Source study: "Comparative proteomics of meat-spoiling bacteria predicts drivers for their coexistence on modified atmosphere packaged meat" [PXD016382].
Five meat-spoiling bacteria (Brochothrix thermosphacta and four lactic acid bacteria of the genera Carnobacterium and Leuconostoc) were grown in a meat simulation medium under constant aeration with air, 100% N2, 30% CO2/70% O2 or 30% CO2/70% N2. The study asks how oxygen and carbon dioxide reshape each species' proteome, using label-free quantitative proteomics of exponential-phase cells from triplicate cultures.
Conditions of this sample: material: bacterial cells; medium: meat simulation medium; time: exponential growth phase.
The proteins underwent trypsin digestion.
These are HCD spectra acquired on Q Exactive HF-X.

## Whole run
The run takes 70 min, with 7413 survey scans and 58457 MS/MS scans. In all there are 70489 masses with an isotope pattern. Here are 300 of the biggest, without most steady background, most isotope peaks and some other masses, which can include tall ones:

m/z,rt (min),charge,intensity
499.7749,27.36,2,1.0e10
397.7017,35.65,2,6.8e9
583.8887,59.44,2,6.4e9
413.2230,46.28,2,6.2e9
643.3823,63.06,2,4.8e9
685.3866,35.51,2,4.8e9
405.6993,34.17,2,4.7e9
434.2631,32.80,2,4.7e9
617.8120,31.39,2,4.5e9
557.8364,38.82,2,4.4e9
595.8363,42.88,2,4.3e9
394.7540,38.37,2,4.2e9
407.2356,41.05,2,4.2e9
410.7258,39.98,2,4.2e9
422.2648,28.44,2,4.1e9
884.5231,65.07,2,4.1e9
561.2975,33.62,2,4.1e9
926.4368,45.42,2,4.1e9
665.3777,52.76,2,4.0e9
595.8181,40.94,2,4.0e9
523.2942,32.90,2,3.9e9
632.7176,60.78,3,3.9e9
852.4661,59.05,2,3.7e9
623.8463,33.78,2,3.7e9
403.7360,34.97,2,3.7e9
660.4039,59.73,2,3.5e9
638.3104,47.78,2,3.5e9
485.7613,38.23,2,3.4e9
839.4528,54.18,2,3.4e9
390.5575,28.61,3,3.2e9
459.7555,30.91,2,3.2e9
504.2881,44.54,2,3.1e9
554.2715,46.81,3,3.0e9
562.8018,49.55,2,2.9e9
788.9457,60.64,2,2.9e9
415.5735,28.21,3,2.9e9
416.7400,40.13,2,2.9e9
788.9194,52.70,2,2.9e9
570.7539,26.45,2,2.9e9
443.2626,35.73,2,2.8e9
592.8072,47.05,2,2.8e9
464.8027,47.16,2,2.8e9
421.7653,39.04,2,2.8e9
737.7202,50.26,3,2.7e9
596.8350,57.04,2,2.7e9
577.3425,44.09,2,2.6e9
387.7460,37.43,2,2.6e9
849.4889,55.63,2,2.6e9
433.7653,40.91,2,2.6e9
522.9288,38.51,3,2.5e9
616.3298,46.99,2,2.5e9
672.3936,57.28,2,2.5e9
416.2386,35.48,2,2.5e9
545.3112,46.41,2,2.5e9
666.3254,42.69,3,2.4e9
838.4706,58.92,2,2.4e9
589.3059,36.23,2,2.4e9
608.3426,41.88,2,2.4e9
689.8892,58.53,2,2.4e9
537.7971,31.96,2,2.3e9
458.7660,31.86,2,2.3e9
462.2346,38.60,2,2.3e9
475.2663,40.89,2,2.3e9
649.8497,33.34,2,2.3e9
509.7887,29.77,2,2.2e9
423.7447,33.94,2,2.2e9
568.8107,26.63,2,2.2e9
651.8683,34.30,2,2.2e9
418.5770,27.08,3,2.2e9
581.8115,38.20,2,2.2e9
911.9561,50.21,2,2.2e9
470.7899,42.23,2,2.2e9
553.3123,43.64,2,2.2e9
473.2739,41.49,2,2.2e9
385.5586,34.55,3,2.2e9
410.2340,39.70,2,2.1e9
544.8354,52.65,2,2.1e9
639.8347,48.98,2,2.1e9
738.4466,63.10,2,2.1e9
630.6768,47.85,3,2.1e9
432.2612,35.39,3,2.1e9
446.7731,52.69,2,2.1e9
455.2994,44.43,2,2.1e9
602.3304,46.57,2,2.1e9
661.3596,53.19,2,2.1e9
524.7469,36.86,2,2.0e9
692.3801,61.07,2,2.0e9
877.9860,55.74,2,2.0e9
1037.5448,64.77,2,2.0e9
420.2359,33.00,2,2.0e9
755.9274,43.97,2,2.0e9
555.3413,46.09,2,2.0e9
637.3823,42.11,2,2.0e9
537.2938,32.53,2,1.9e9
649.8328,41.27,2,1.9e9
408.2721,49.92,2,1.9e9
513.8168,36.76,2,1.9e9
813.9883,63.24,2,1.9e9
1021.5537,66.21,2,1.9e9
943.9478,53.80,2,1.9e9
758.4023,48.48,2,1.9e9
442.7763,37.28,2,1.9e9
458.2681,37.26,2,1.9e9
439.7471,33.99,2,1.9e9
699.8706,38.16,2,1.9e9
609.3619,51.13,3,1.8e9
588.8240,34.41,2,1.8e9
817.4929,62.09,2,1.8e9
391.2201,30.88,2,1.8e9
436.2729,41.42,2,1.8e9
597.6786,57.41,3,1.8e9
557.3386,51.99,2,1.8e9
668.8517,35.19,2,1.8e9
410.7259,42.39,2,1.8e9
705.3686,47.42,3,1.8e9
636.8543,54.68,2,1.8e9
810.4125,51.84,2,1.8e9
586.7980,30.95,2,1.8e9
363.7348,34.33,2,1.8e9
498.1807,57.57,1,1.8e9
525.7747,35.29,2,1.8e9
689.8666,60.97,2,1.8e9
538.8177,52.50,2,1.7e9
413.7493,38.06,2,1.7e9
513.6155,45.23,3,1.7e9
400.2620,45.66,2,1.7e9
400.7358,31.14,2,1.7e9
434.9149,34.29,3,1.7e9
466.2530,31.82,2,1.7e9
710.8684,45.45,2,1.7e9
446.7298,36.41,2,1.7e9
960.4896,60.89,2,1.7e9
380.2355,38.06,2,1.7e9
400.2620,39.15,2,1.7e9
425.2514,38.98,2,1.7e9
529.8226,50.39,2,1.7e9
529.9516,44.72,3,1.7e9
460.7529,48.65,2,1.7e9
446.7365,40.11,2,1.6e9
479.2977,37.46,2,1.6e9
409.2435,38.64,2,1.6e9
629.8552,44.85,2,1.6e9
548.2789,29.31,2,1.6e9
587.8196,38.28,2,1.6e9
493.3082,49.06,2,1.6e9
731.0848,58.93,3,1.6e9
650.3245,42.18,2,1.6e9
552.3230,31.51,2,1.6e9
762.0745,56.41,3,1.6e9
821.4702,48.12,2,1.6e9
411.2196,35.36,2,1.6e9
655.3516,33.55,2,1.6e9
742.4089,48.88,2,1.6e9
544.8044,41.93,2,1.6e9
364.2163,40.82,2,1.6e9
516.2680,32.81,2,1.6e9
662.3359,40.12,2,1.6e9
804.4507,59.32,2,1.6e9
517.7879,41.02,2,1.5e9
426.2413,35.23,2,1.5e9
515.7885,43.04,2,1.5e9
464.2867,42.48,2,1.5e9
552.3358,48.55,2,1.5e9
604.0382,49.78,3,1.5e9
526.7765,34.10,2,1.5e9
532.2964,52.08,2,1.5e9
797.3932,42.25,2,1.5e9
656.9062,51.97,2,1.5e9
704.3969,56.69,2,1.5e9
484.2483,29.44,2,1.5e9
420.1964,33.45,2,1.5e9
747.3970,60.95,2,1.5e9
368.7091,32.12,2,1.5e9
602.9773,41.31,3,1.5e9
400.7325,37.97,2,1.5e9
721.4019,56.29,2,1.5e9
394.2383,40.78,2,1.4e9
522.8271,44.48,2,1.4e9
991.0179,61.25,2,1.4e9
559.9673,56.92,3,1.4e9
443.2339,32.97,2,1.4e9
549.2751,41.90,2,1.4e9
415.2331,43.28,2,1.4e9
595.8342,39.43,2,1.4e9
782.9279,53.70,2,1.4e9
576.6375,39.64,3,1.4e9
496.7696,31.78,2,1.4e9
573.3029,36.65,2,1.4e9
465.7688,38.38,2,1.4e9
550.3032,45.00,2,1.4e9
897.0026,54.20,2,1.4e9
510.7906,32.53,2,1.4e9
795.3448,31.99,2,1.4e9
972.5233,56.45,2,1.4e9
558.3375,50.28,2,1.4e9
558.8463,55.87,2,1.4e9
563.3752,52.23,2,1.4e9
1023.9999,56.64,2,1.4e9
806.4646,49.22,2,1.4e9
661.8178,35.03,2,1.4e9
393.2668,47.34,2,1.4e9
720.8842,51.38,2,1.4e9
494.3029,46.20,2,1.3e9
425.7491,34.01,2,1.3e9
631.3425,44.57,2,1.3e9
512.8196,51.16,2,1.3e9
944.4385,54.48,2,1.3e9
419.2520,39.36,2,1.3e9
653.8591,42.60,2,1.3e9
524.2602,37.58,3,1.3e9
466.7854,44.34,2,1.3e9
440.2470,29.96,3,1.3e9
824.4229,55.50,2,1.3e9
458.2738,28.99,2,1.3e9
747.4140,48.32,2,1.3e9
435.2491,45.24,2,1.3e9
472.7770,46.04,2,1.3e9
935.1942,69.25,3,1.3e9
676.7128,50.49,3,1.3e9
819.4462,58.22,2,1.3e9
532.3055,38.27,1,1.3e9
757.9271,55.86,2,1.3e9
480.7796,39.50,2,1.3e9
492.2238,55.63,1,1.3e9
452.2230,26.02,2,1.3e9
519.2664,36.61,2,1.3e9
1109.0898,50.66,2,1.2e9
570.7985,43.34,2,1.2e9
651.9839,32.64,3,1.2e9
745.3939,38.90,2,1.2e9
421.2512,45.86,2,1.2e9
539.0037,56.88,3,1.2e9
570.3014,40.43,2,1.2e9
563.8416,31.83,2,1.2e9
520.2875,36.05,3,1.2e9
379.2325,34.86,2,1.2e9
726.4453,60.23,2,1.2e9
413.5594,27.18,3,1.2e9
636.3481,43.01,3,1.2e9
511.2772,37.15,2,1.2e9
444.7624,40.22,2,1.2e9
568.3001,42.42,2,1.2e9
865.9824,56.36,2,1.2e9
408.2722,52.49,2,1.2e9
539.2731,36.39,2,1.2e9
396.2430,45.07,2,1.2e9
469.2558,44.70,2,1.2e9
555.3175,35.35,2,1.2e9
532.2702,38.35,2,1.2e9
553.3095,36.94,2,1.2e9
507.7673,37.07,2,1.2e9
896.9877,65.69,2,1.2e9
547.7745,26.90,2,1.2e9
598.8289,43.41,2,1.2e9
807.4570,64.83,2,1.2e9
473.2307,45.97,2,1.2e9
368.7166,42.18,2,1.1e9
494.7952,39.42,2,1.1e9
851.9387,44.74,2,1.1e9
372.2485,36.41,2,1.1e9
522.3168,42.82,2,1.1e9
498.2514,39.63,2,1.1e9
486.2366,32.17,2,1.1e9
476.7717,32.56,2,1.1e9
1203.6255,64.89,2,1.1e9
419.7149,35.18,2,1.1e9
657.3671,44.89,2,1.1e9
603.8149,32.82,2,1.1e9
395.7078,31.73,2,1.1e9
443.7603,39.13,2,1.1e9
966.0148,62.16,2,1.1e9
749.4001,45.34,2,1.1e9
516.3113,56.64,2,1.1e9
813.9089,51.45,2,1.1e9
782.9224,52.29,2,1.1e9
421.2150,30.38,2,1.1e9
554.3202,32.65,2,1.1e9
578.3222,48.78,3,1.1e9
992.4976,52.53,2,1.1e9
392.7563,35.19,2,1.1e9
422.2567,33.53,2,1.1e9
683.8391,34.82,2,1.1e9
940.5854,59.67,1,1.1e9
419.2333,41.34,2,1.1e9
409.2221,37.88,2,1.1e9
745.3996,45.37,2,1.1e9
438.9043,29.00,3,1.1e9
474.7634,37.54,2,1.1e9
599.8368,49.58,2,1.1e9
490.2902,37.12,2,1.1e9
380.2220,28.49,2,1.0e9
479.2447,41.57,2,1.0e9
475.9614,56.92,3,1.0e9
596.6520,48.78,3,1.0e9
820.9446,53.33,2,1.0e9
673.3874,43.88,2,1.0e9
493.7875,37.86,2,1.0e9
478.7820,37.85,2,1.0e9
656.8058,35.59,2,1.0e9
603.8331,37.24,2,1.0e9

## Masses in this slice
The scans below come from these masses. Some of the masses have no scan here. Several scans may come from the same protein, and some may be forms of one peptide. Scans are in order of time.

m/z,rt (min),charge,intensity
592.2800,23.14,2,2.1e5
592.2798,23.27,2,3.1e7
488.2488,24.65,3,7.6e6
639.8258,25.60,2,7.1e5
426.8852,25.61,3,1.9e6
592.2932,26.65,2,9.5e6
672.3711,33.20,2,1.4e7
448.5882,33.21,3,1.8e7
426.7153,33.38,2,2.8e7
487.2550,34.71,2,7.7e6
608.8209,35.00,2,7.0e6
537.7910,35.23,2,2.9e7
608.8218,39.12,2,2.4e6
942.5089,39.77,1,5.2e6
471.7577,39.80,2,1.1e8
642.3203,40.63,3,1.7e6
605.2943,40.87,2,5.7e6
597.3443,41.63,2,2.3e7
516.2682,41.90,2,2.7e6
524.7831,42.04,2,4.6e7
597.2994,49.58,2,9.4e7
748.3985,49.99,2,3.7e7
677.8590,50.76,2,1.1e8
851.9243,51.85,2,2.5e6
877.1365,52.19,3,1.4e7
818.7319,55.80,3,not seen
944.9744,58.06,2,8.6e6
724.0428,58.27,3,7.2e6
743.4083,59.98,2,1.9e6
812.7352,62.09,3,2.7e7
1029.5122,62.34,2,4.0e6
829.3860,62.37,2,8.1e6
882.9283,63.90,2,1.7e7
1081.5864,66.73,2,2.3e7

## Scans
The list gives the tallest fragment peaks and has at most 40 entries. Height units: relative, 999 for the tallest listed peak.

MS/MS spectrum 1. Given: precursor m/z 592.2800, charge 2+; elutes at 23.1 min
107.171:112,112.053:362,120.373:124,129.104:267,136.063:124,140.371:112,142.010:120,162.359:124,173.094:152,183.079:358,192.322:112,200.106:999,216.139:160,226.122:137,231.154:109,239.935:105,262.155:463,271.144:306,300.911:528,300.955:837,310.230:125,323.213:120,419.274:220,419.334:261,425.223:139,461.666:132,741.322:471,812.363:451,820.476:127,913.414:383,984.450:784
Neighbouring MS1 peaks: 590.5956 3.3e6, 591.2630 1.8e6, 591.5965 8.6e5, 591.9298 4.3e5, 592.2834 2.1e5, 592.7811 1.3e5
Suggested sequence: AQATAGGYSDSR (confidence 0.90)
Ion assignments: y2 (262.155); y7 (741.322); y8 (812.363); y9 (913.414); y10 (984.450); b2 (200.106); b3 (271.144); b2-NH3 (183.079); b5-H2O (425.223); int AT (173.094)

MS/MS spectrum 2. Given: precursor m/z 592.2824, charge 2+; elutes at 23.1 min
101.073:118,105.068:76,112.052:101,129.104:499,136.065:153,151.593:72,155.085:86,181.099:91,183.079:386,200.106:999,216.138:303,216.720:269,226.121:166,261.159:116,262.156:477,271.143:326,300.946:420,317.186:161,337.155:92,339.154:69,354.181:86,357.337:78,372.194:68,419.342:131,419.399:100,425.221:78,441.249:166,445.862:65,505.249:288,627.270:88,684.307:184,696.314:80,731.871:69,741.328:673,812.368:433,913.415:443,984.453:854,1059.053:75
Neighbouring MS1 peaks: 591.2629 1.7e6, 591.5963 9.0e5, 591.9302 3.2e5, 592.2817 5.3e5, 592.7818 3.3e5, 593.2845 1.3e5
The same precursor as scan 1 and at about the same time. The peaks in common include scan 1's b2, b3, y2, y7, y8, y9 and y10.
Suggested sequence: AQATAGGYSDSR (confidence 0.99)
Ion assignments: y2 (262.156); y6 (684.307); y7 (741.328); y8 (812.368); y9 (913.415); y10 (984.453); b2 (200.106); b3 (271.143); b4 (372.194); b2-NH3 (183.079); b4-H2O (354.181); b5-H2O (425.221); Imm-Q (101.073)

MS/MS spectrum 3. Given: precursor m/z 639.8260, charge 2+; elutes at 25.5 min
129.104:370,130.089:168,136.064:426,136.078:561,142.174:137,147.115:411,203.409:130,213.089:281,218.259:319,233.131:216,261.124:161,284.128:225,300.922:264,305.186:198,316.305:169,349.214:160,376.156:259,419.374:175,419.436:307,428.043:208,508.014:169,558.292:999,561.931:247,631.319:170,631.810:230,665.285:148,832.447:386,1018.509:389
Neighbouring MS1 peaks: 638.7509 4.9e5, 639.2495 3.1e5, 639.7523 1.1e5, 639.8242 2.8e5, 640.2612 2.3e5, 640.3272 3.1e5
Suggested sequence: YPDAPKEETTK (confidence 0.99)
Ion assignments: y1 (147.115); y3 (349.214); y7 (832.447); y9 (1018.509); y10++ (558.292); b2 (261.124); b3 (376.156); y1-H2O (129.104); y1-NH3 (130.089); a2 (233.131); parent-NH3++ (631.319); int PD (213.089); int PDA (284.128); Imm-Y (136.078)

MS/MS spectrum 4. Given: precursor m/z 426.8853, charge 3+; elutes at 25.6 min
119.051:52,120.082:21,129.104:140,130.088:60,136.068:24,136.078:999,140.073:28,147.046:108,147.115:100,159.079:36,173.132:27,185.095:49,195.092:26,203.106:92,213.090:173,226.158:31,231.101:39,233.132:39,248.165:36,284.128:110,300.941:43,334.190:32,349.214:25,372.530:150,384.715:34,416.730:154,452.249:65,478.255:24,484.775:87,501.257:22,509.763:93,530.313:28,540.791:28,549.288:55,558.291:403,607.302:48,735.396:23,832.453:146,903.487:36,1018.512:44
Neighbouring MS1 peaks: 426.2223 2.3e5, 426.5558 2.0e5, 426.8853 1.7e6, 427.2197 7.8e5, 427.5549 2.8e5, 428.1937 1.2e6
The same neutral mass as scan 3, in a different charge state and at about the same time. Recurring here: scan 3's y1, y3, y7, y9 and y10++.
Suggested sequence: YPDAPKEETTK (confidence 0.99)
Ion assignments: y1 (147.115); y2 (248.165); y3 (349.214); y4 (478.255); y5 (607.302); y6 (735.396); y7 (832.453); y7++ (416.730); y8 (903.487); y8++ (452.249); y9 (1018.512); y9++ (509.763); y10++ (558.291); y10+++ (372.530); y1-H2O (129.104); y1-NH3 (130.088); y10-H2O++ (549.288); a2 (233.132); int PD-CO (185.095); int TT (203.106); int PD (213.090); int PK (226.158); int ET (231.101); int PDA (284.128); Imm-Y (136.078)

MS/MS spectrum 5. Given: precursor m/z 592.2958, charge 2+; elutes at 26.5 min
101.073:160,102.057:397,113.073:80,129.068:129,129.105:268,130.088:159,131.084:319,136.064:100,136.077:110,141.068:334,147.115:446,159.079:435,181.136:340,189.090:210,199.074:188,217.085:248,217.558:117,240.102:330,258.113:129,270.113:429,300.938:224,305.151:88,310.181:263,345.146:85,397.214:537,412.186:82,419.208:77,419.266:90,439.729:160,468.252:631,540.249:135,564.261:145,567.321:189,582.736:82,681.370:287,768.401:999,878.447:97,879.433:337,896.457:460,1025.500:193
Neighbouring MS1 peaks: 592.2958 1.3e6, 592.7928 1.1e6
Suggested sequence: ASEQSNVASYK (confidence 0.90)
Ion assignments: y1 (147.115); y2 (310.181); y3 (397.214); y4 (468.252); y5 (567.321); y6 (681.370); y7 (768.401); y8 (896.457); y9 (1025.500); b2 (159.079); y1-H2O (129.105); y1-NH3 (130.088); y8-H2O (878.447); y8-NH3 (879.433); y8-H2O++ (439.729); b2-H2O (141.068); b3-H2O (270.113); a2 (131.084); int SE-CO (189.090); int SE-H2O (199.074); int SE (217.085); int EQ-H2O (240.102); int EQ (258.113); int SEQ (345.146); Imm-Q (101.073); Imm-E (102.057); Imm-Y (136.077)

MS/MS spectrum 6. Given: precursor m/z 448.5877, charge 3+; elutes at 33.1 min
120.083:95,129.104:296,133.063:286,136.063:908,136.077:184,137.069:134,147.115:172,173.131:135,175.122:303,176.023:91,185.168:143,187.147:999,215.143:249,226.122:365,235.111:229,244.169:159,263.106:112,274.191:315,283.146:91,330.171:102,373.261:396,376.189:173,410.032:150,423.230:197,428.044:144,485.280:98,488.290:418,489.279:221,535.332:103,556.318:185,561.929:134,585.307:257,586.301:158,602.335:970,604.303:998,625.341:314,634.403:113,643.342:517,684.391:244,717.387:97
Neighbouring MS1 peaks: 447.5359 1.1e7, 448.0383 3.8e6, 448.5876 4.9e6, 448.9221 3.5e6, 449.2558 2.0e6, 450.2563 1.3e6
Suggested sequence: KQVEASVNDVVR (confidence 0.99)
Ion assignments: y1 (175.122); y2 (274.191); y3 (373.261); y4 (488.290); y5 (602.335); b4 (485.280); b5 (556.318); y5-NH3 (585.307); b6-H2O (625.341)

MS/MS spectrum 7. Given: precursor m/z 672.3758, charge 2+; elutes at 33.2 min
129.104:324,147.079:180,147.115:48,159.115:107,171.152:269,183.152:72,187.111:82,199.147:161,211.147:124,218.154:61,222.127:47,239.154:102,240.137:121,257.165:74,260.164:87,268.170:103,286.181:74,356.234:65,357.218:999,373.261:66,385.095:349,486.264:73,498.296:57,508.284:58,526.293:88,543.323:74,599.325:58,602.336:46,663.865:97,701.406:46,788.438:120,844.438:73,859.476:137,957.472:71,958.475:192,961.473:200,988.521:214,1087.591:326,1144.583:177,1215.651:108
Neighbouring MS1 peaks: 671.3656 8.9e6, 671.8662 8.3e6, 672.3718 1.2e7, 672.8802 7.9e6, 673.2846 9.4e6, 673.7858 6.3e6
Suggested sequence: KQVEASVNDVVR (confidence 0.99)
Ion assignments: y3 (373.261); y5 (602.336); y6 (701.406); y7 (788.438); y8 (859.476); y9 (988.521); y10 (1087.591); y11 (1215.651); b2 (257.165); b3 (356.234); y11-H2O++ (599.325); b2-H2O (239.154); b2-NH3 (240.137); parent-NH3++ (663.865)

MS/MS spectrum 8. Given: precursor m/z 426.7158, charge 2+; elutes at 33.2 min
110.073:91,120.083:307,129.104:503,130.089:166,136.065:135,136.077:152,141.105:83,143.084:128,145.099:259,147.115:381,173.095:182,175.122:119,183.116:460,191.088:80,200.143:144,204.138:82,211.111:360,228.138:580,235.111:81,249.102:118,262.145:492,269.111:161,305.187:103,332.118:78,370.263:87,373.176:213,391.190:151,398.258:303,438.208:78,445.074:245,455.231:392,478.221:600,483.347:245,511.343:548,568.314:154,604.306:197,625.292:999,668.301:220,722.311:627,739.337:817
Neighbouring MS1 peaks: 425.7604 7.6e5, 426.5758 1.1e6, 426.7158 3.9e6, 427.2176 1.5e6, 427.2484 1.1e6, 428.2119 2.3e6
Suggested sequence: LNFSEDK (confidence 0.99)
Ion assignments: y1 (147.115); y2 (262.145); y3 (391.190); y4 (478.221); y5 (625.292); y6 (739.337); b2 (228.138); y1-H2O (129.104); y1-NH3 (130.089); y3-H2O (373.176); y6-NH3 (722.311); b2-NH3 (211.111); a2 (200.143); int FS (235.111); Imm-F (120.083)

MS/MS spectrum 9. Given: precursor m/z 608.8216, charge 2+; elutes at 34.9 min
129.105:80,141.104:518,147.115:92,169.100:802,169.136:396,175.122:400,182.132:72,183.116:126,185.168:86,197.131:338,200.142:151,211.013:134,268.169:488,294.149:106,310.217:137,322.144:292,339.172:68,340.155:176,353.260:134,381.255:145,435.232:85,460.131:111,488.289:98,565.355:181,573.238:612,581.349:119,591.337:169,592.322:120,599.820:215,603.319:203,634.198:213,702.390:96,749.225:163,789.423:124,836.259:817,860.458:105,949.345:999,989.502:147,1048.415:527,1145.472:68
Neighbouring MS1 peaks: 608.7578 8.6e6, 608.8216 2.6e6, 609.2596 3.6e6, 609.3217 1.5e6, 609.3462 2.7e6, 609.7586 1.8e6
Suggested sequence: QVEASVN[Deamidated]DVVR (confidence 0.99)
Ion assignments: y1 (175.122); y4 (488.289); y5 (603.319); y6 (702.390); y7 (789.423); y8 (860.458); y9 (989.502); b3-H2O (339.172); b3-NH3 (340.155); a2 (200.142); parent-H2O++ (599.820)

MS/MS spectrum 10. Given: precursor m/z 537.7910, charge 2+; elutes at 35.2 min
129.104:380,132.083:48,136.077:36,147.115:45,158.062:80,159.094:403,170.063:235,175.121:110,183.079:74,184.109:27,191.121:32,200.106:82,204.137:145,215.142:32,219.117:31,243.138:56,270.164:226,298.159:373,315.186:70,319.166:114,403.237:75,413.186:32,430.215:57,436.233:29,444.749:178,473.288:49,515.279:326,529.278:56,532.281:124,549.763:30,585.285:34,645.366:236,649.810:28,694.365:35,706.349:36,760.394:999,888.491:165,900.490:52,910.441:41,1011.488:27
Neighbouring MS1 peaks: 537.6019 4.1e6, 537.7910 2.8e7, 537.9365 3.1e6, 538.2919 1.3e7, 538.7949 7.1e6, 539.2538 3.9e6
Suggested sequence: WKDIEVER (confidence 0.99)
Ion assignments: y1 (175.121); y3 (403.237); y4 (532.281); y5 (645.366); y6 (760.394); y7 (888.491); y7++ (444.749); b2 (315.186); b3 (430.215); y7-NH3++ (436.233); b2-NH3 (298.159); b3-NH3 (413.186); parent-NH3++ (529.278); int IE-CO (215.142); int IE (243.138); Imm-W (159.094)

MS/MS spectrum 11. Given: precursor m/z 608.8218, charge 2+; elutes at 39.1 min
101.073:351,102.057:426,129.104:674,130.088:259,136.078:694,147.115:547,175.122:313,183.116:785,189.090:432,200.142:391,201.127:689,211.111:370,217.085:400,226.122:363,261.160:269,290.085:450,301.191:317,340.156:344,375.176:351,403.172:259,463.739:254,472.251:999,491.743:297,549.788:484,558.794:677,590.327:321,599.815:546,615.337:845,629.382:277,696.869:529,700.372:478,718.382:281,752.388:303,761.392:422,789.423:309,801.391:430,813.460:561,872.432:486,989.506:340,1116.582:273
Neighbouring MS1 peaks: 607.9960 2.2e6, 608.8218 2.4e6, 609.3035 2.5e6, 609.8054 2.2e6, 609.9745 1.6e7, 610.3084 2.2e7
Suggested sequence: QVEASVN[Deamidated]DVVR (confidence 0.30)
Ion assignments: y1 (175.122); y7 (789.423); y9 (989.506); b2-NH3 (211.111); b3-NH3 (340.156); a1 (101.073); a2 (200.142); parent-H2O++ (599.815)

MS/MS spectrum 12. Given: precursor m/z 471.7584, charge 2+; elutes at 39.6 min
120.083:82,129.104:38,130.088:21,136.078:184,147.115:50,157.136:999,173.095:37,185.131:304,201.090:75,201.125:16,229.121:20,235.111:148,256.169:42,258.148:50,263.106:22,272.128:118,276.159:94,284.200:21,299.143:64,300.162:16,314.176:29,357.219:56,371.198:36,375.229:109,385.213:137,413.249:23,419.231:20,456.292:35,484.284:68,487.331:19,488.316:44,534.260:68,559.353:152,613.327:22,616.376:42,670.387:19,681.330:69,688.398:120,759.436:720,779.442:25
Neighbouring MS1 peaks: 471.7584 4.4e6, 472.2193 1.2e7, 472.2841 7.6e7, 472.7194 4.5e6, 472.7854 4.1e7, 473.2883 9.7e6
Suggested sequence: YYEIQVK (confidence 0.90)
Ion assignments: y1 (147.115); y4 (487.331); y5 (616.376); y6 (779.442); y1-NH3 (130.088); y3-NH3 (357.219); a2 (299.143); Imm-Y (136.078)

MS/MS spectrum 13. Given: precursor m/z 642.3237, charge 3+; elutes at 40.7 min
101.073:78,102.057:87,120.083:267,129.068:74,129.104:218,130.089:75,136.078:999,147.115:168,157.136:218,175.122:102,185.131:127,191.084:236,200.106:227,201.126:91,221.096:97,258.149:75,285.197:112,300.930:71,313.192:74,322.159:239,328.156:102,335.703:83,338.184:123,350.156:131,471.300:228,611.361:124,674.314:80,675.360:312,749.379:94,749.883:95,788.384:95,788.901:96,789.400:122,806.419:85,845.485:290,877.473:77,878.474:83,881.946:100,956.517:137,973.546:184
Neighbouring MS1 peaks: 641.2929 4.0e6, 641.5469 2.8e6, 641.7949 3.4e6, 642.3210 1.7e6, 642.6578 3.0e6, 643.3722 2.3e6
Suggested sequence: YWAEKETDLNPNM[Oxidation]GIK (confidence 0.90)
Ion assignments: y1 (147.115); y6 (675.360); y6++ (338.184); y7 (789.400); b2 (350.156); b11++ (674.314); y1-H2O (129.104); y1-NH3 (130.089); y6-CH4SO (611.361); a2 (322.159); Imm-E (102.057); Imm-Y (136.078)

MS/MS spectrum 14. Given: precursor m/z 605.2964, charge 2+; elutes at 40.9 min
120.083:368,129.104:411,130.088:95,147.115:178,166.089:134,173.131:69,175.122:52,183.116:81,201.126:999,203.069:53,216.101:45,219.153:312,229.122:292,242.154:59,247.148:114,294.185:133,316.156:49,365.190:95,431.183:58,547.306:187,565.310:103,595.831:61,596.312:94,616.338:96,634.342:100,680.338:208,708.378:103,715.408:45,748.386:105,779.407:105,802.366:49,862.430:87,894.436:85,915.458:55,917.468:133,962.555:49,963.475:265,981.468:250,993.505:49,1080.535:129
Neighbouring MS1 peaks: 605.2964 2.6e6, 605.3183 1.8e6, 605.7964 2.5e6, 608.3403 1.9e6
Suggested sequence: DLSDVDSIM[Oxidation]AK (confidence 0.99)
Ion assignments: y1 (147.115); y3 (365.190); y5 (565.310); y6 (680.338); y7 (779.407); y8 (894.436); y9 (981.468); b2 (229.122); b3 (316.156); b4 (431.183); y1-H2O (129.104); y1-NH3 (130.088); y6-CH4SO (616.338); y7-CH4SO (715.408); y9-CH4SO (917.468); a2 (201.126); int SD (203.069)
Further peaks fit a co-eluting peptide: FVTNNSPFAGR, charge 2, m/z 605.31; its peaks: y1 (175.122); b2 (247.148); y5 (547.306); y6 (634.342); y7 (748.386); y8 (862.430); y9 (963.475)

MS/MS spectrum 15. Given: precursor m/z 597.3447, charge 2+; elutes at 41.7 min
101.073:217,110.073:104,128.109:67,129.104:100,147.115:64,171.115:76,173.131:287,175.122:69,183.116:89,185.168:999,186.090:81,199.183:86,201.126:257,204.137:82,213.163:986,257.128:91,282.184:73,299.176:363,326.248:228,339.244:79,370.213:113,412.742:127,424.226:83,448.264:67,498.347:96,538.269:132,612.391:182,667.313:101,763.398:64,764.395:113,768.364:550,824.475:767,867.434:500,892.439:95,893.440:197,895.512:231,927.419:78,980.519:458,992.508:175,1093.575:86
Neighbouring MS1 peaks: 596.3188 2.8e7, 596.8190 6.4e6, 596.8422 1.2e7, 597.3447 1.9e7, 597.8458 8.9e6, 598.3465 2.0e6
Suggested sequence: LGQAPDNPIIR (confidence 0.95)
Ion assignments: y1 (175.122); y4 (498.347); y5 (612.391); y7 (824.475); y7++ (412.742); y8 (895.512); y8++ (448.264); b2 (171.115); b3 (299.176); b4 (370.213); int GQA (257.128); Imm-Q (101.073)
Further peaks fit a co-eluting peptide: VLIVTENGYGK, charge 2, m/z 596.84; its peaks: y1 (147.115); y2 (204.137); b2 (213.163); b3 (326.248); y4 (424.226); y5 (538.269); y6 (667.313); y7 (768.364); y8 (867.434); y9 (980.519)

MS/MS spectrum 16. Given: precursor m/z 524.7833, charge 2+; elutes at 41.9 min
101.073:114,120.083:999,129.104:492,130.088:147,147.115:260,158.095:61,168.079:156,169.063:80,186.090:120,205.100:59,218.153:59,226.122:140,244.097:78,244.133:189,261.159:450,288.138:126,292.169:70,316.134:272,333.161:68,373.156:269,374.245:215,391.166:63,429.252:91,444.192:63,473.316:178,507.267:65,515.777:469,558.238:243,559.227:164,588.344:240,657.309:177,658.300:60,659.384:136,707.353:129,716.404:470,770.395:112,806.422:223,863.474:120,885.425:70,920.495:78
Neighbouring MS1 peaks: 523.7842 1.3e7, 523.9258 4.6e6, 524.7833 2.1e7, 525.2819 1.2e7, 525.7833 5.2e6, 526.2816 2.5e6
Suggested sequence: QGFGADVLNK (confidence 0.99)
Ion assignments: y1 (147.115); y2 (261.159); y3 (374.245); y4 (473.316); y5 (588.344); y6 (659.384); y7 (716.404); y8 (863.474); y9 (920.495); b2 (186.090); b3 (333.161); y1-H2O (129.104); y1-NH3 (130.088); y2-NH3 (244.133); b2-H2O (168.079); b2-NH3 (169.063); b3-NH3 (316.134); b4-NH3 (373.156); b5-NH3 (444.192); b6-H2O (558.238); b6-NH3 (559.227); b7-H2O (657.309); b7-NH3 (658.300); b8-H2O (770.395); b9-NH3 (885.425); a1 (101.073); a2 (158.095); parent-H2O++ (515.777); int GF (205.100); int GAD (244.097); int FGAD (391.166); Imm-F (120.083)

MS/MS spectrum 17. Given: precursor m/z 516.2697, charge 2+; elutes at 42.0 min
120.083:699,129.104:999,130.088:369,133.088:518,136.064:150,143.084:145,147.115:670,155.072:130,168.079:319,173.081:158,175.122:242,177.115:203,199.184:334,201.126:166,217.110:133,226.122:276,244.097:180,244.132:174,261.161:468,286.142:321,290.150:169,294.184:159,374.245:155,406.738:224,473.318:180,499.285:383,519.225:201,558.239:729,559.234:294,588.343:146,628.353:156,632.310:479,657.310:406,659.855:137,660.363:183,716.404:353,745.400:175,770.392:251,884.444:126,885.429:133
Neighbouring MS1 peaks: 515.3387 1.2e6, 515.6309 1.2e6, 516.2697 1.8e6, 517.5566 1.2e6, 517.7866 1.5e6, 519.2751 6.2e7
Relative to scan 16, the neutral mass is about 17.03 Da lighter. Shared peaks include scan 16's y1, y3, y5 and y7.
Suggested sequence: [Gln->pyro-Glu]-QGFGADVLNK (confidence 0.90)
Ion assignments: y1 (147.115); y3 (374.245); y5 (588.343); y7 (716.404); y1-NH3 (130.088); y2-NH3 (244.132); int ADV (286.142); Imm-F (120.083)

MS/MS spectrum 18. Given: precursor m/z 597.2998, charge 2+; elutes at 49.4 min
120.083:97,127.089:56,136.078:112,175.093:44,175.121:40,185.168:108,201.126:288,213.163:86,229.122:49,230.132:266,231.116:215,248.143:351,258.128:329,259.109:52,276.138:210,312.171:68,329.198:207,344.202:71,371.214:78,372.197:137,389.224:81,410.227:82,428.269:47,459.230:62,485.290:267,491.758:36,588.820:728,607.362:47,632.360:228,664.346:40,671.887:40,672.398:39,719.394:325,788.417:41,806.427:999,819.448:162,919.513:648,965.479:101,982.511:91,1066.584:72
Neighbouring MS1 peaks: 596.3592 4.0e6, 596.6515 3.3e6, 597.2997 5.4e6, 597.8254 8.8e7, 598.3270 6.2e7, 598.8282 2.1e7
Against scan 14, the neutral mass is about 15.99 Da lighter. Recurring here: that scan's b2. Shifted by that mass: that scan's y6 to 664.346, y9 to 965.479.
Suggested sequence: DLSDVDSIMAK (confidence 0.60)
Ion assignments: y6 (664.346); y9 (965.479); b2 (229.122); a2 (201.126)

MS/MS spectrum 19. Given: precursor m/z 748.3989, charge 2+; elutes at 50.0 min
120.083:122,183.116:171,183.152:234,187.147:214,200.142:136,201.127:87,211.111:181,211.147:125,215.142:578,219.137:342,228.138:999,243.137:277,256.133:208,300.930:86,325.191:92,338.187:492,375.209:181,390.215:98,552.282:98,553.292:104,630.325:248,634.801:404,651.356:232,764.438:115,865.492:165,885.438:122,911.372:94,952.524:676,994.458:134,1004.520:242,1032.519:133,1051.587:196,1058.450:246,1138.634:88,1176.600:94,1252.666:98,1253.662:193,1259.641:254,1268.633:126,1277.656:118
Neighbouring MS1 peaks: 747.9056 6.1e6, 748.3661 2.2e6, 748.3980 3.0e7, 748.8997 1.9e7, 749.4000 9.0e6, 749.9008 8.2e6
Suggested sequence: LNFSEDKGITATLS (confidence 0.90)
Ion assignments: y2 (219.137); b2 (228.138); b3 (375.209); b9 (1004.520); b10++ (553.292); b11 (1176.600); b12 (1277.656); y2-H2O (201.127); b2-NH3 (211.111); b12-H2O (1259.641); b12-H2O++ (630.325); a2 (200.142); Imm-F (120.083)
Further peaks fit a co-eluting peptide: LENSVSTIVVDYR, charge 2, m/z 747.91; its peaks: b2 (243.137); y2 (338.187); y4 (552.282); y5 (651.356); y6 (764.438); y7 (865.492); y8 (952.524); y9 (1051.587); y10 (1138.634); y11 (1252.666)

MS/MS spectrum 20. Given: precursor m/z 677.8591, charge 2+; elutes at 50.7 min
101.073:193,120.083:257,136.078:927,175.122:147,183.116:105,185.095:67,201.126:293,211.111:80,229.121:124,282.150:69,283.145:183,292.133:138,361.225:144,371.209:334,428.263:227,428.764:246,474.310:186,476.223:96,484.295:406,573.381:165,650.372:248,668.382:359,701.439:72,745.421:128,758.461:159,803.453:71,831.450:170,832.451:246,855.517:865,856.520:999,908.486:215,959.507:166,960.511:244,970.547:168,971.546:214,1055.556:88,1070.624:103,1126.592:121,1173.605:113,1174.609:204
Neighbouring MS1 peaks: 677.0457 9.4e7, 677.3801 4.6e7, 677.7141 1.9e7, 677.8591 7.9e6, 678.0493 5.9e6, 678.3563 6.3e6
Suggested sequence: EVAFYEIQVEK (confidence 0.90)
Ion assignments: y6 (745.421); y7 (908.486); y8 (1055.556); y9 (1126.592); b2 (229.121); b2-H2O (211.111); b3-H2O (282.150); a2 (201.126); Imm-Q (101.073); Imm-F (120.083); Imm-Y (136.078)
Further peaks fit a co-eluting peptide: RVDIPSYQVDPGQVISVR, charge 3, m/z 676.71; its peaks: y1 (175.122); y3 (361.225); b3 (371.209); y4 (474.310); b4 (484.295); y5 (573.381); b6 (668.382); y6 (701.439); y7 (758.461); b7 (831.450); y8 (855.517); b8 (959.507); y9 (970.547); b10 (1173.605)

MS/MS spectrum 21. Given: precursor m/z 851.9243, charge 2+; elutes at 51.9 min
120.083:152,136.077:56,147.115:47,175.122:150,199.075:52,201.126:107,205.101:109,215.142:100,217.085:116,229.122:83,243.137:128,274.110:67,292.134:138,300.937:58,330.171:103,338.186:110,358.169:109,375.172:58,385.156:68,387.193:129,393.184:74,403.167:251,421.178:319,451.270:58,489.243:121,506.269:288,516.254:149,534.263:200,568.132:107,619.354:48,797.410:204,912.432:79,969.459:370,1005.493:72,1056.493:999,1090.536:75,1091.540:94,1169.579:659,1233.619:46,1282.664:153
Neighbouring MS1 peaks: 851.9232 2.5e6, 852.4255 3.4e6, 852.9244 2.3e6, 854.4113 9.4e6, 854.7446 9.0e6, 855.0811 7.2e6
Suggested sequence: FGSEIISGDSMQIYR (confidence 0.99)
Ion assignments: y1 (175.122); y2 (338.186); y3 (451.270); y6 (797.410); y7 (912.432); y8 (969.459); y9 (1056.493); y10 (1169.579); y11 (1282.664); b2 (205.101); b3 (292.134); b4 (421.178); b5 (534.263); b4-H2O (403.167); b5-H2O (516.254); a4 (393.184); a5 (506.269); int SE-H2O (199.075); int IS (201.126); int EI-CO (215.142); int SE (217.085); int EI (243.137); int SEI (330.171); int GSEI (387.193); Imm-F (120.083); Imm-Y (136.077)

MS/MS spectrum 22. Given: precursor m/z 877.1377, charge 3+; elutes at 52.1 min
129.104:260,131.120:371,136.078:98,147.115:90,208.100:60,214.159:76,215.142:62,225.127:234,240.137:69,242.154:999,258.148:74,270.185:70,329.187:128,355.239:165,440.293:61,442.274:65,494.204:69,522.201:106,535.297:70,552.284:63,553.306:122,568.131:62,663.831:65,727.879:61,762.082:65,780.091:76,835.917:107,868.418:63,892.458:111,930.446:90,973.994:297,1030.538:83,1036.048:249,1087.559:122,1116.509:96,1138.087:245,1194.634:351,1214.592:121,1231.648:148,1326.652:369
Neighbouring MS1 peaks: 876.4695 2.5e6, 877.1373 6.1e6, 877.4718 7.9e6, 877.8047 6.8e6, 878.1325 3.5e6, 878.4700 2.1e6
Suggested sequence: LQLTNIYLSEKPLGESGAYNYQK (confidence 0.99)
Ion assignments: y1 (147.115); y4 (552.284); y8 (930.446); y10 (1116.509); y12 (1326.652); y12++ (663.831); y13++ (727.879); y15++ (835.917); y16++ (892.458); y17++ (973.994); y18++ (1030.538); y19++ (1087.559); y20++ (1138.087); y21++ (1194.634); b2 (242.154); b3 (355.239); y1-H2O (129.104); y2-NH3 (258.148); b2-NH3 (225.127); b5-NH3 (553.306); a2 (214.159); int LT (215.142); int LTN (329.187); int LTNI (442.274); Imm-Y (136.078)

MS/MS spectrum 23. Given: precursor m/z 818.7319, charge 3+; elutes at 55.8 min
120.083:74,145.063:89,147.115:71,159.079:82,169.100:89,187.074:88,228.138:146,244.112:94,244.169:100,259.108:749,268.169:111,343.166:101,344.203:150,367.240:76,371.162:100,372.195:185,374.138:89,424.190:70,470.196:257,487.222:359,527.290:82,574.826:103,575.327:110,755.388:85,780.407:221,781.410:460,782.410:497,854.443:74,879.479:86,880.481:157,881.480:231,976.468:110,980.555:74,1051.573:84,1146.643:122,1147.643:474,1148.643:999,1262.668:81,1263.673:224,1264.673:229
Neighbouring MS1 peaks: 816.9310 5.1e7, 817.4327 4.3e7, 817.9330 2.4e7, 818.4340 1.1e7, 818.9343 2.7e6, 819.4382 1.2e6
Suggested sequence: unassigned

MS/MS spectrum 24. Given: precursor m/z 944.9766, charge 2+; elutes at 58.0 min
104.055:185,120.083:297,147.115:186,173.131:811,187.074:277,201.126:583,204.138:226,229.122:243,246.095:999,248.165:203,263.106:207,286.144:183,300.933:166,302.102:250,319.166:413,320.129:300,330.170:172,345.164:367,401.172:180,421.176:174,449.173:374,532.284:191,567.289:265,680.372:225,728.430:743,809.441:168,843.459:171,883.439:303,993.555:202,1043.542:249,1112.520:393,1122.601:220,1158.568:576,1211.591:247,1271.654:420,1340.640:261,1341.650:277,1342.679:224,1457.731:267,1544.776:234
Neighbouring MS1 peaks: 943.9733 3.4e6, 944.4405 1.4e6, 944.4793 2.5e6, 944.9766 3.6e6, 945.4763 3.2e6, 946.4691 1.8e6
Suggested sequence: MNVSWLDAEDPELLEK (confidence 0.90)
Ion assignments: y1 (147.115); y6 (728.430); y7 (843.459); y9 (1043.542); y10 (1158.568); y11 (1271.654); y12 (1457.731); y13 (1544.776); b2 (246.095); b3 (345.164); Imm-M (104.055)

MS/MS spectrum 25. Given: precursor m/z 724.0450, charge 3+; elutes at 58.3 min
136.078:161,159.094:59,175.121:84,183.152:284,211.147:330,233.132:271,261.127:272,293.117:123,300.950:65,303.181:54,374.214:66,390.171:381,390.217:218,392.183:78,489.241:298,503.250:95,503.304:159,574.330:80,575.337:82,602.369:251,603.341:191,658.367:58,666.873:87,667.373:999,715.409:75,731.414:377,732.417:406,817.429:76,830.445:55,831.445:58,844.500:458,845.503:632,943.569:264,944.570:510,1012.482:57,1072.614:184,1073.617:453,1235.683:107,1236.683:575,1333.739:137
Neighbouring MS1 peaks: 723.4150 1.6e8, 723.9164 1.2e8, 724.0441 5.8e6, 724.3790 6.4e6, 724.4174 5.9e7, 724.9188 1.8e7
Suggested sequence: IIHFNEEELEVWLENQK (confidence 0.60)
Ion assignments: y6 (817.429); b8 (1012.482); Imm-W (159.094)

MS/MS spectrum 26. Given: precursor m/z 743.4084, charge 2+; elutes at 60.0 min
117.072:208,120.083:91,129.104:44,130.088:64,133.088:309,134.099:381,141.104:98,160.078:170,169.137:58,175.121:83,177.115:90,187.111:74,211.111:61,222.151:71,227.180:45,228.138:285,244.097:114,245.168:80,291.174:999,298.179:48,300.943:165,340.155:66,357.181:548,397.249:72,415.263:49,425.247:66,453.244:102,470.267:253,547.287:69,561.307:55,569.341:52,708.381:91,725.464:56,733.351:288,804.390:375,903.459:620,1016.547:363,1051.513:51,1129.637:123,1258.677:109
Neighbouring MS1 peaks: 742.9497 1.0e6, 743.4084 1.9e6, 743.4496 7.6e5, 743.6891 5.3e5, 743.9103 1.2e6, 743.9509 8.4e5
Suggested sequence: INELIVAGEWWR (confidence 0.99)
Ion assignments: y1 (175.121); y3 (547.287); y5 (733.351); y6 (804.390); y7 (903.459); y8 (1016.547); y9 (1129.637); y10 (1258.677); b2 (228.138); b3 (357.181); b4 (470.267); b2-NH3 (211.111); b3-NH3 (340.155); b4-NH3 (453.244); int LI (227.180); int NE (244.097)

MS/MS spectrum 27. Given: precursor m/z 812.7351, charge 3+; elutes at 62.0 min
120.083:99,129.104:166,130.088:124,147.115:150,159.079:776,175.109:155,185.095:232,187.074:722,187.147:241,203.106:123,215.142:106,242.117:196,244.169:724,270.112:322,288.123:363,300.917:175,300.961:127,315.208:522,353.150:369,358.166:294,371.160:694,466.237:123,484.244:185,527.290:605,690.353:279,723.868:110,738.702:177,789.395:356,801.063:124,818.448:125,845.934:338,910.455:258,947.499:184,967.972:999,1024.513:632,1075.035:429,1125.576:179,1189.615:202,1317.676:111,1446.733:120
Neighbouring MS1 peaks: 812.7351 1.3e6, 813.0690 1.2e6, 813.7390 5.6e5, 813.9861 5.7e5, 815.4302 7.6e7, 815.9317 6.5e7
Suggested sequence: DATTLDELMEQLEEKYPDAPK (confidence 0.99)
Ion assignments: y1 (147.115); y2 (244.169); y3 (315.208); y5 (527.290); y6 (690.353); y7 (818.448); y8 (947.499); y10 (1189.615); y11 (1317.676); y12 (1446.733); y12++ (723.868); y13++ (789.395); y14++ (845.934); y15++ (910.455); y16++ (967.972); y17++ (1024.513); y18++ (1075.035); y19++ (1125.576); b2 (187.074); b3 (288.123); y1-H2O (129.104); y1-NH3 (130.088); b3-H2O (270.112); b4-H2O (371.160); b5-H2O (484.244); a2 (159.079); int TT-CO (175.109); int TT-H2O (185.095); int TL-CO (187.147); int TT (203.106); int TL (215.142); int LDE (358.166)

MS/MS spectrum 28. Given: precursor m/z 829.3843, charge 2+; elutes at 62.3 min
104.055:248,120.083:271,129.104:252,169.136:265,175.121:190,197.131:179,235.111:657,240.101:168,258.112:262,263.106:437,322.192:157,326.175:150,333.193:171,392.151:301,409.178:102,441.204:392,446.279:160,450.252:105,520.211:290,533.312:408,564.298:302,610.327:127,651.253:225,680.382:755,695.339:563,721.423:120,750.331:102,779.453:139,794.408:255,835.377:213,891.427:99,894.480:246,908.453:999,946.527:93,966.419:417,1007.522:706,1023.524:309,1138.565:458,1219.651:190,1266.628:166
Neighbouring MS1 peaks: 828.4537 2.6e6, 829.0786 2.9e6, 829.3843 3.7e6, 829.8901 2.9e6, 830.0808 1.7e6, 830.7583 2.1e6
Suggested sequence: DFEQMVNVMNQFR (confidence 0.90)
Ion assignments: y1 (175.121); y2 (322.192); y3 (450.252); y4 (564.298); y5 (695.339); y6 (794.408); y7 (908.453); y8 (1007.522); y9 (1138.565); y10 (1266.628); b2 (263.106); b3 (392.151); b4 (520.211); b5 (651.253); y7-NH3 (891.427); a2 (235.111); int EQ-H2O (240.101); int EQ (258.112); Imm-M (104.055); Imm-F (120.083)

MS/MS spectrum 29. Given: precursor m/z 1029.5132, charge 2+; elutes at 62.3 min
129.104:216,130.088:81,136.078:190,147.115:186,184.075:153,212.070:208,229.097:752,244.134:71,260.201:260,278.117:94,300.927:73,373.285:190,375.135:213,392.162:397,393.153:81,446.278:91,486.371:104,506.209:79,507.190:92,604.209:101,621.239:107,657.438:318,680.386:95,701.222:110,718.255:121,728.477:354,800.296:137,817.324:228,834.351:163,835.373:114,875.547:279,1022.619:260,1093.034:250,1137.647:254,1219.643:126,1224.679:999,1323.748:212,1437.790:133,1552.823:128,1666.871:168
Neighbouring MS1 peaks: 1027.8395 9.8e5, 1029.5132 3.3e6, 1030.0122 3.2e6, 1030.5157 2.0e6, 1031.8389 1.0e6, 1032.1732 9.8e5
Suggested sequence: NNYNDNVSDFFAGNLLLK (confidence 0.99)
Ion assignments: y1 (147.115); y2 (260.201); y3 (373.285); y4 (486.371); y6 (657.438); y7 (728.477); y8 (875.547); y9 (1022.619); y10 (1137.647); y11 (1224.679); y12 (1323.748); y13 (1437.790); y14 (1552.823); y15 (1666.871); b2 (229.097); b3 (392.162); b4 (506.209); b5 (621.239); b7 (834.351); y1-H2O (129.104); y1-NH3 (130.088); b2-NH3 (212.070); b3-NH3 (375.135); b5-NH3 (604.209); b6-NH3 (718.255); b7-NH3 (817.324); int NY (278.117); int NYND (507.190); Imm-Y (136.078)

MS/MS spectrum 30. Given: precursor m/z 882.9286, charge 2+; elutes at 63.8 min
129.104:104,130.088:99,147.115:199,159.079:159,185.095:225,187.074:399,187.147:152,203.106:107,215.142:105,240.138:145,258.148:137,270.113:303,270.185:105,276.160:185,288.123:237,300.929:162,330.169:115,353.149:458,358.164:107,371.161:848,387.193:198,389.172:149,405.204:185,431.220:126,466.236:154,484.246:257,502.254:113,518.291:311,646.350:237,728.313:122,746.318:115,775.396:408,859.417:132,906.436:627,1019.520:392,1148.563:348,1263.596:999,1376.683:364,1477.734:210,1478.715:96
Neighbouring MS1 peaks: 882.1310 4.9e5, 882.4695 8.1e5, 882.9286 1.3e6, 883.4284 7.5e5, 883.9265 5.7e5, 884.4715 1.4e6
Against scan 27, this peptide measures about 671.34 Da lighter. Shared peaks include scan 27's b2, b3 and y1. Shifted by that mass: scan 27's y8 to 276.160 (y2 here), y11 to 646.350 (y5 here), y12 to 775.396 (y6 here).
Suggested sequence: DATTLDELMEQLEEK (confidence 0.99)
Ion assignments: y1 (147.115); y2 (276.160); y3 (405.204); y4 (518.291); y5 (646.350); y6 (775.396); y7 (906.436); y8 (1019.520); y9 (1148.563); y10 (1263.596); y11 (1376.683); y12 (1477.734); b2 (187.074); b3 (288.123); b4 (389.172); b5 (502.254); b8 (859.417); y1-H2O (129.104); y1-NH3 (130.088); y2-H2O (258.148); y3-H2O (387.193); b3-H2O (270.113); b4-H2O (371.161); b5-H2O (484.246); b7-H2O (728.313); a2 (159.079); int TT-H2O (185.095); int TL-CO (187.147); int TT (203.106); int TL (215.142); int TLD (330.169); int LDE (358.164); int TTLD (431.220)

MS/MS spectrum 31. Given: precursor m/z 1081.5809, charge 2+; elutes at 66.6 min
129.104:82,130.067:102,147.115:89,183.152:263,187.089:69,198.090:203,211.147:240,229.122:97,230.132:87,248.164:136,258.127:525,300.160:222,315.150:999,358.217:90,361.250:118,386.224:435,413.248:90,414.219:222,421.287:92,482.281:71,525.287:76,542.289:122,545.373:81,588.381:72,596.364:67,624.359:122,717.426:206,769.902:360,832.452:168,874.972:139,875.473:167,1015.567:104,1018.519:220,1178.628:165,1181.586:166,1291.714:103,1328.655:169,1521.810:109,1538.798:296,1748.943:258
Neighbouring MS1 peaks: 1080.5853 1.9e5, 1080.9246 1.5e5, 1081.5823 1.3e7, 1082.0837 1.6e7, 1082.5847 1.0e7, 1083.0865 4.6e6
Suggested sequence: DLALEVTELYNNAQSQLIK (confidence 0.90)
Ion assignments: y1 (147.115); y5 (588.381); y9 (1015.567); y10 (1178.628); y11 (1291.714); y13 (1521.810); y15++ (875.473); b2 (229.122); b3 (300.160); b4 (413.248); b5 (542.289); y1-H2O (129.104)

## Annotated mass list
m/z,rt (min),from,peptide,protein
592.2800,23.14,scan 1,AQATAGGYSDSR,DUF2653 domain-containing protein (A0A2X0QK04)
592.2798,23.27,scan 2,AQATAGGYSDSR,DUF2653 domain-containing protein (A0A2X0QK04)
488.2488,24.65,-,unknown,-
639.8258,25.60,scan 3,YPDAPKEETTK,PspA/IM30 family protein (A0A1D2LEC2)
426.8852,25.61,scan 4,YPDAPKEETTK,PspA/IM30 family protein (A0A1D2LEC2)
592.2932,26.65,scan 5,ASEQSNVASYK,Peptidase S54 rhomboid domain-containing protein (A0A1D2LBJ5)
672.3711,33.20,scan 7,KQVEASVNDVVR,PspA/IM30 family protein (A0A1D2LEC2)
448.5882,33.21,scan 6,KQVEASVNDVVR,PspA/IM30 family protein (A0A1D2LEC2)
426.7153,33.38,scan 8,LNFSEDK,DUF2653 domain-containing protein (A0A2X0QK04)
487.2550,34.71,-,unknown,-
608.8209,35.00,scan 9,QVEASVN[Deamidated]DVVR,PspA/IM30 family protein (A0A1D2LEC2)
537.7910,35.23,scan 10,WKDIEVER,PspA/IM30 family protein (A0A1D2LEC2)
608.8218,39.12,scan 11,QVEASVN[Deamidated]DVVR (only a guess),"PspA/IM30 family protein (A0A1D2LEC2), if the peptide is right"
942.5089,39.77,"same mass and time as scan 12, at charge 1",YYEIQVK,PspA/IM30 family protein (A0A1D2LEC2)
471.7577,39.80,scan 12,YYEIQVK,PspA/IM30 family protein (A0A1D2LEC2)
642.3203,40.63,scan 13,YWAEKETDLNPNM[Oxidation]GIK,DUF2653 domain-containing protein (A0A2X0QK04)
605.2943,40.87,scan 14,DLSDVDSIM[Oxidation]AK,PspA/IM30 family protein (A0A1D2LEC2)
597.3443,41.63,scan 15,LGQAPDNPIIR,miaA
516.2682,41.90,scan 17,[Gln->pyro-Glu]-QGFGADVLNK,DUF2653 domain-containing protein (A0A2X0QK04)
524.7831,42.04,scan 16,QGFGADVLNK,DUF2653 domain-containing protein (A0A2X0QK04)
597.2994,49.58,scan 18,DLSDVDSIMAK (uncertain),"PspA/IM30 family protein (A0A1D2LEC2), if the peptide is right"
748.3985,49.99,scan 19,LNFSEDKGITATLS,DUF2653 domain-containing protein (A0A2X0QK04)
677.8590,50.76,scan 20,EVAFYEIQVEK,PspA/IM30 family protein (A0A1D2LEC2)
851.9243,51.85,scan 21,FGSEIISGDSMQIYR,miaA
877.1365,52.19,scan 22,LQLTNIYLSEKPLGESGAYNYQK,Peptidase S54 rhomboid domain-containing protein (A0A1D2LBJ5)
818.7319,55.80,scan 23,unknown,-
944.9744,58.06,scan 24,MNVSWLDAEDPELLEK,miaA
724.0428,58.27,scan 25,IIHFNEEELEVWLENQK (uncertain),"Peptidase S54 rhomboid domain-containing protein (A0A1D2LBJ5), if the peptide is right"
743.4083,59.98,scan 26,INELIVAGEWWR,Peptidase S54 rhomboid domain-containing protein (A0A1D2LBJ5)
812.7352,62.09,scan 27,DATTLDELMEQLEEKYPDAPK,PspA/IM30 family protein (A0A1D2LEC2)
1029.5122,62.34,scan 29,NNYNDNVSDFFAGNLLLK,Peptidase S54 rhomboid domain-containing protein (A0A1D2LBJ5)
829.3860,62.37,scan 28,DFEQMVNVMNQFR,Peptidase S54 rhomboid domain-containing protein (A0A1D2LBJ5)
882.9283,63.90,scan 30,DATTLDELMEQLEEK,PspA/IM30 family protein (A0A1D2LEC2)
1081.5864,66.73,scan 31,DLALEVTELYNNAQSQLIK,PspA/IM30 family protein (A0A1D2LEC2)

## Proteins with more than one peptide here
- Scans 1, 2, 8, 13, 16, 17 and 19: 5 peptides of DUF2653 domain-containing protein (BTBSAS_40068, A0A2X0QK04). These scans cover residues 151-162, 227-236 and 255-284 of its 284 residues.
- Scans 3, 4, 6, 7, 9, 10, 12, 14, 20, 27, 30 and 31: 10 peptides of PspA/IM30 family protein (CNY62_08610, A0A1D2LEC2). These scans cover residues 17-28, 58-68, 71-89, 112-122, 141-155 and 206-231 of its 241 residues. Scans 11 and 18 may belong here too.
- Scans 5, 22, 26, 28 and 29: 5 peptides of Peptidase S54 rhomboid domain-containing protein (CNY62_01805, A0A1D2LBJ5). These scans cover residues 63-75, 83-105, 216-227, 424-441 and 489-499 of its 509 residues. Scan 25 may belong here too.
- Scans 15, 21 and 24: 3 peptides of tRNA dimethylallyltransferase (miaA, A0A1D2LWA9). These scans cover residues 28-42, 114-124 and 279-294 of its 310 residues.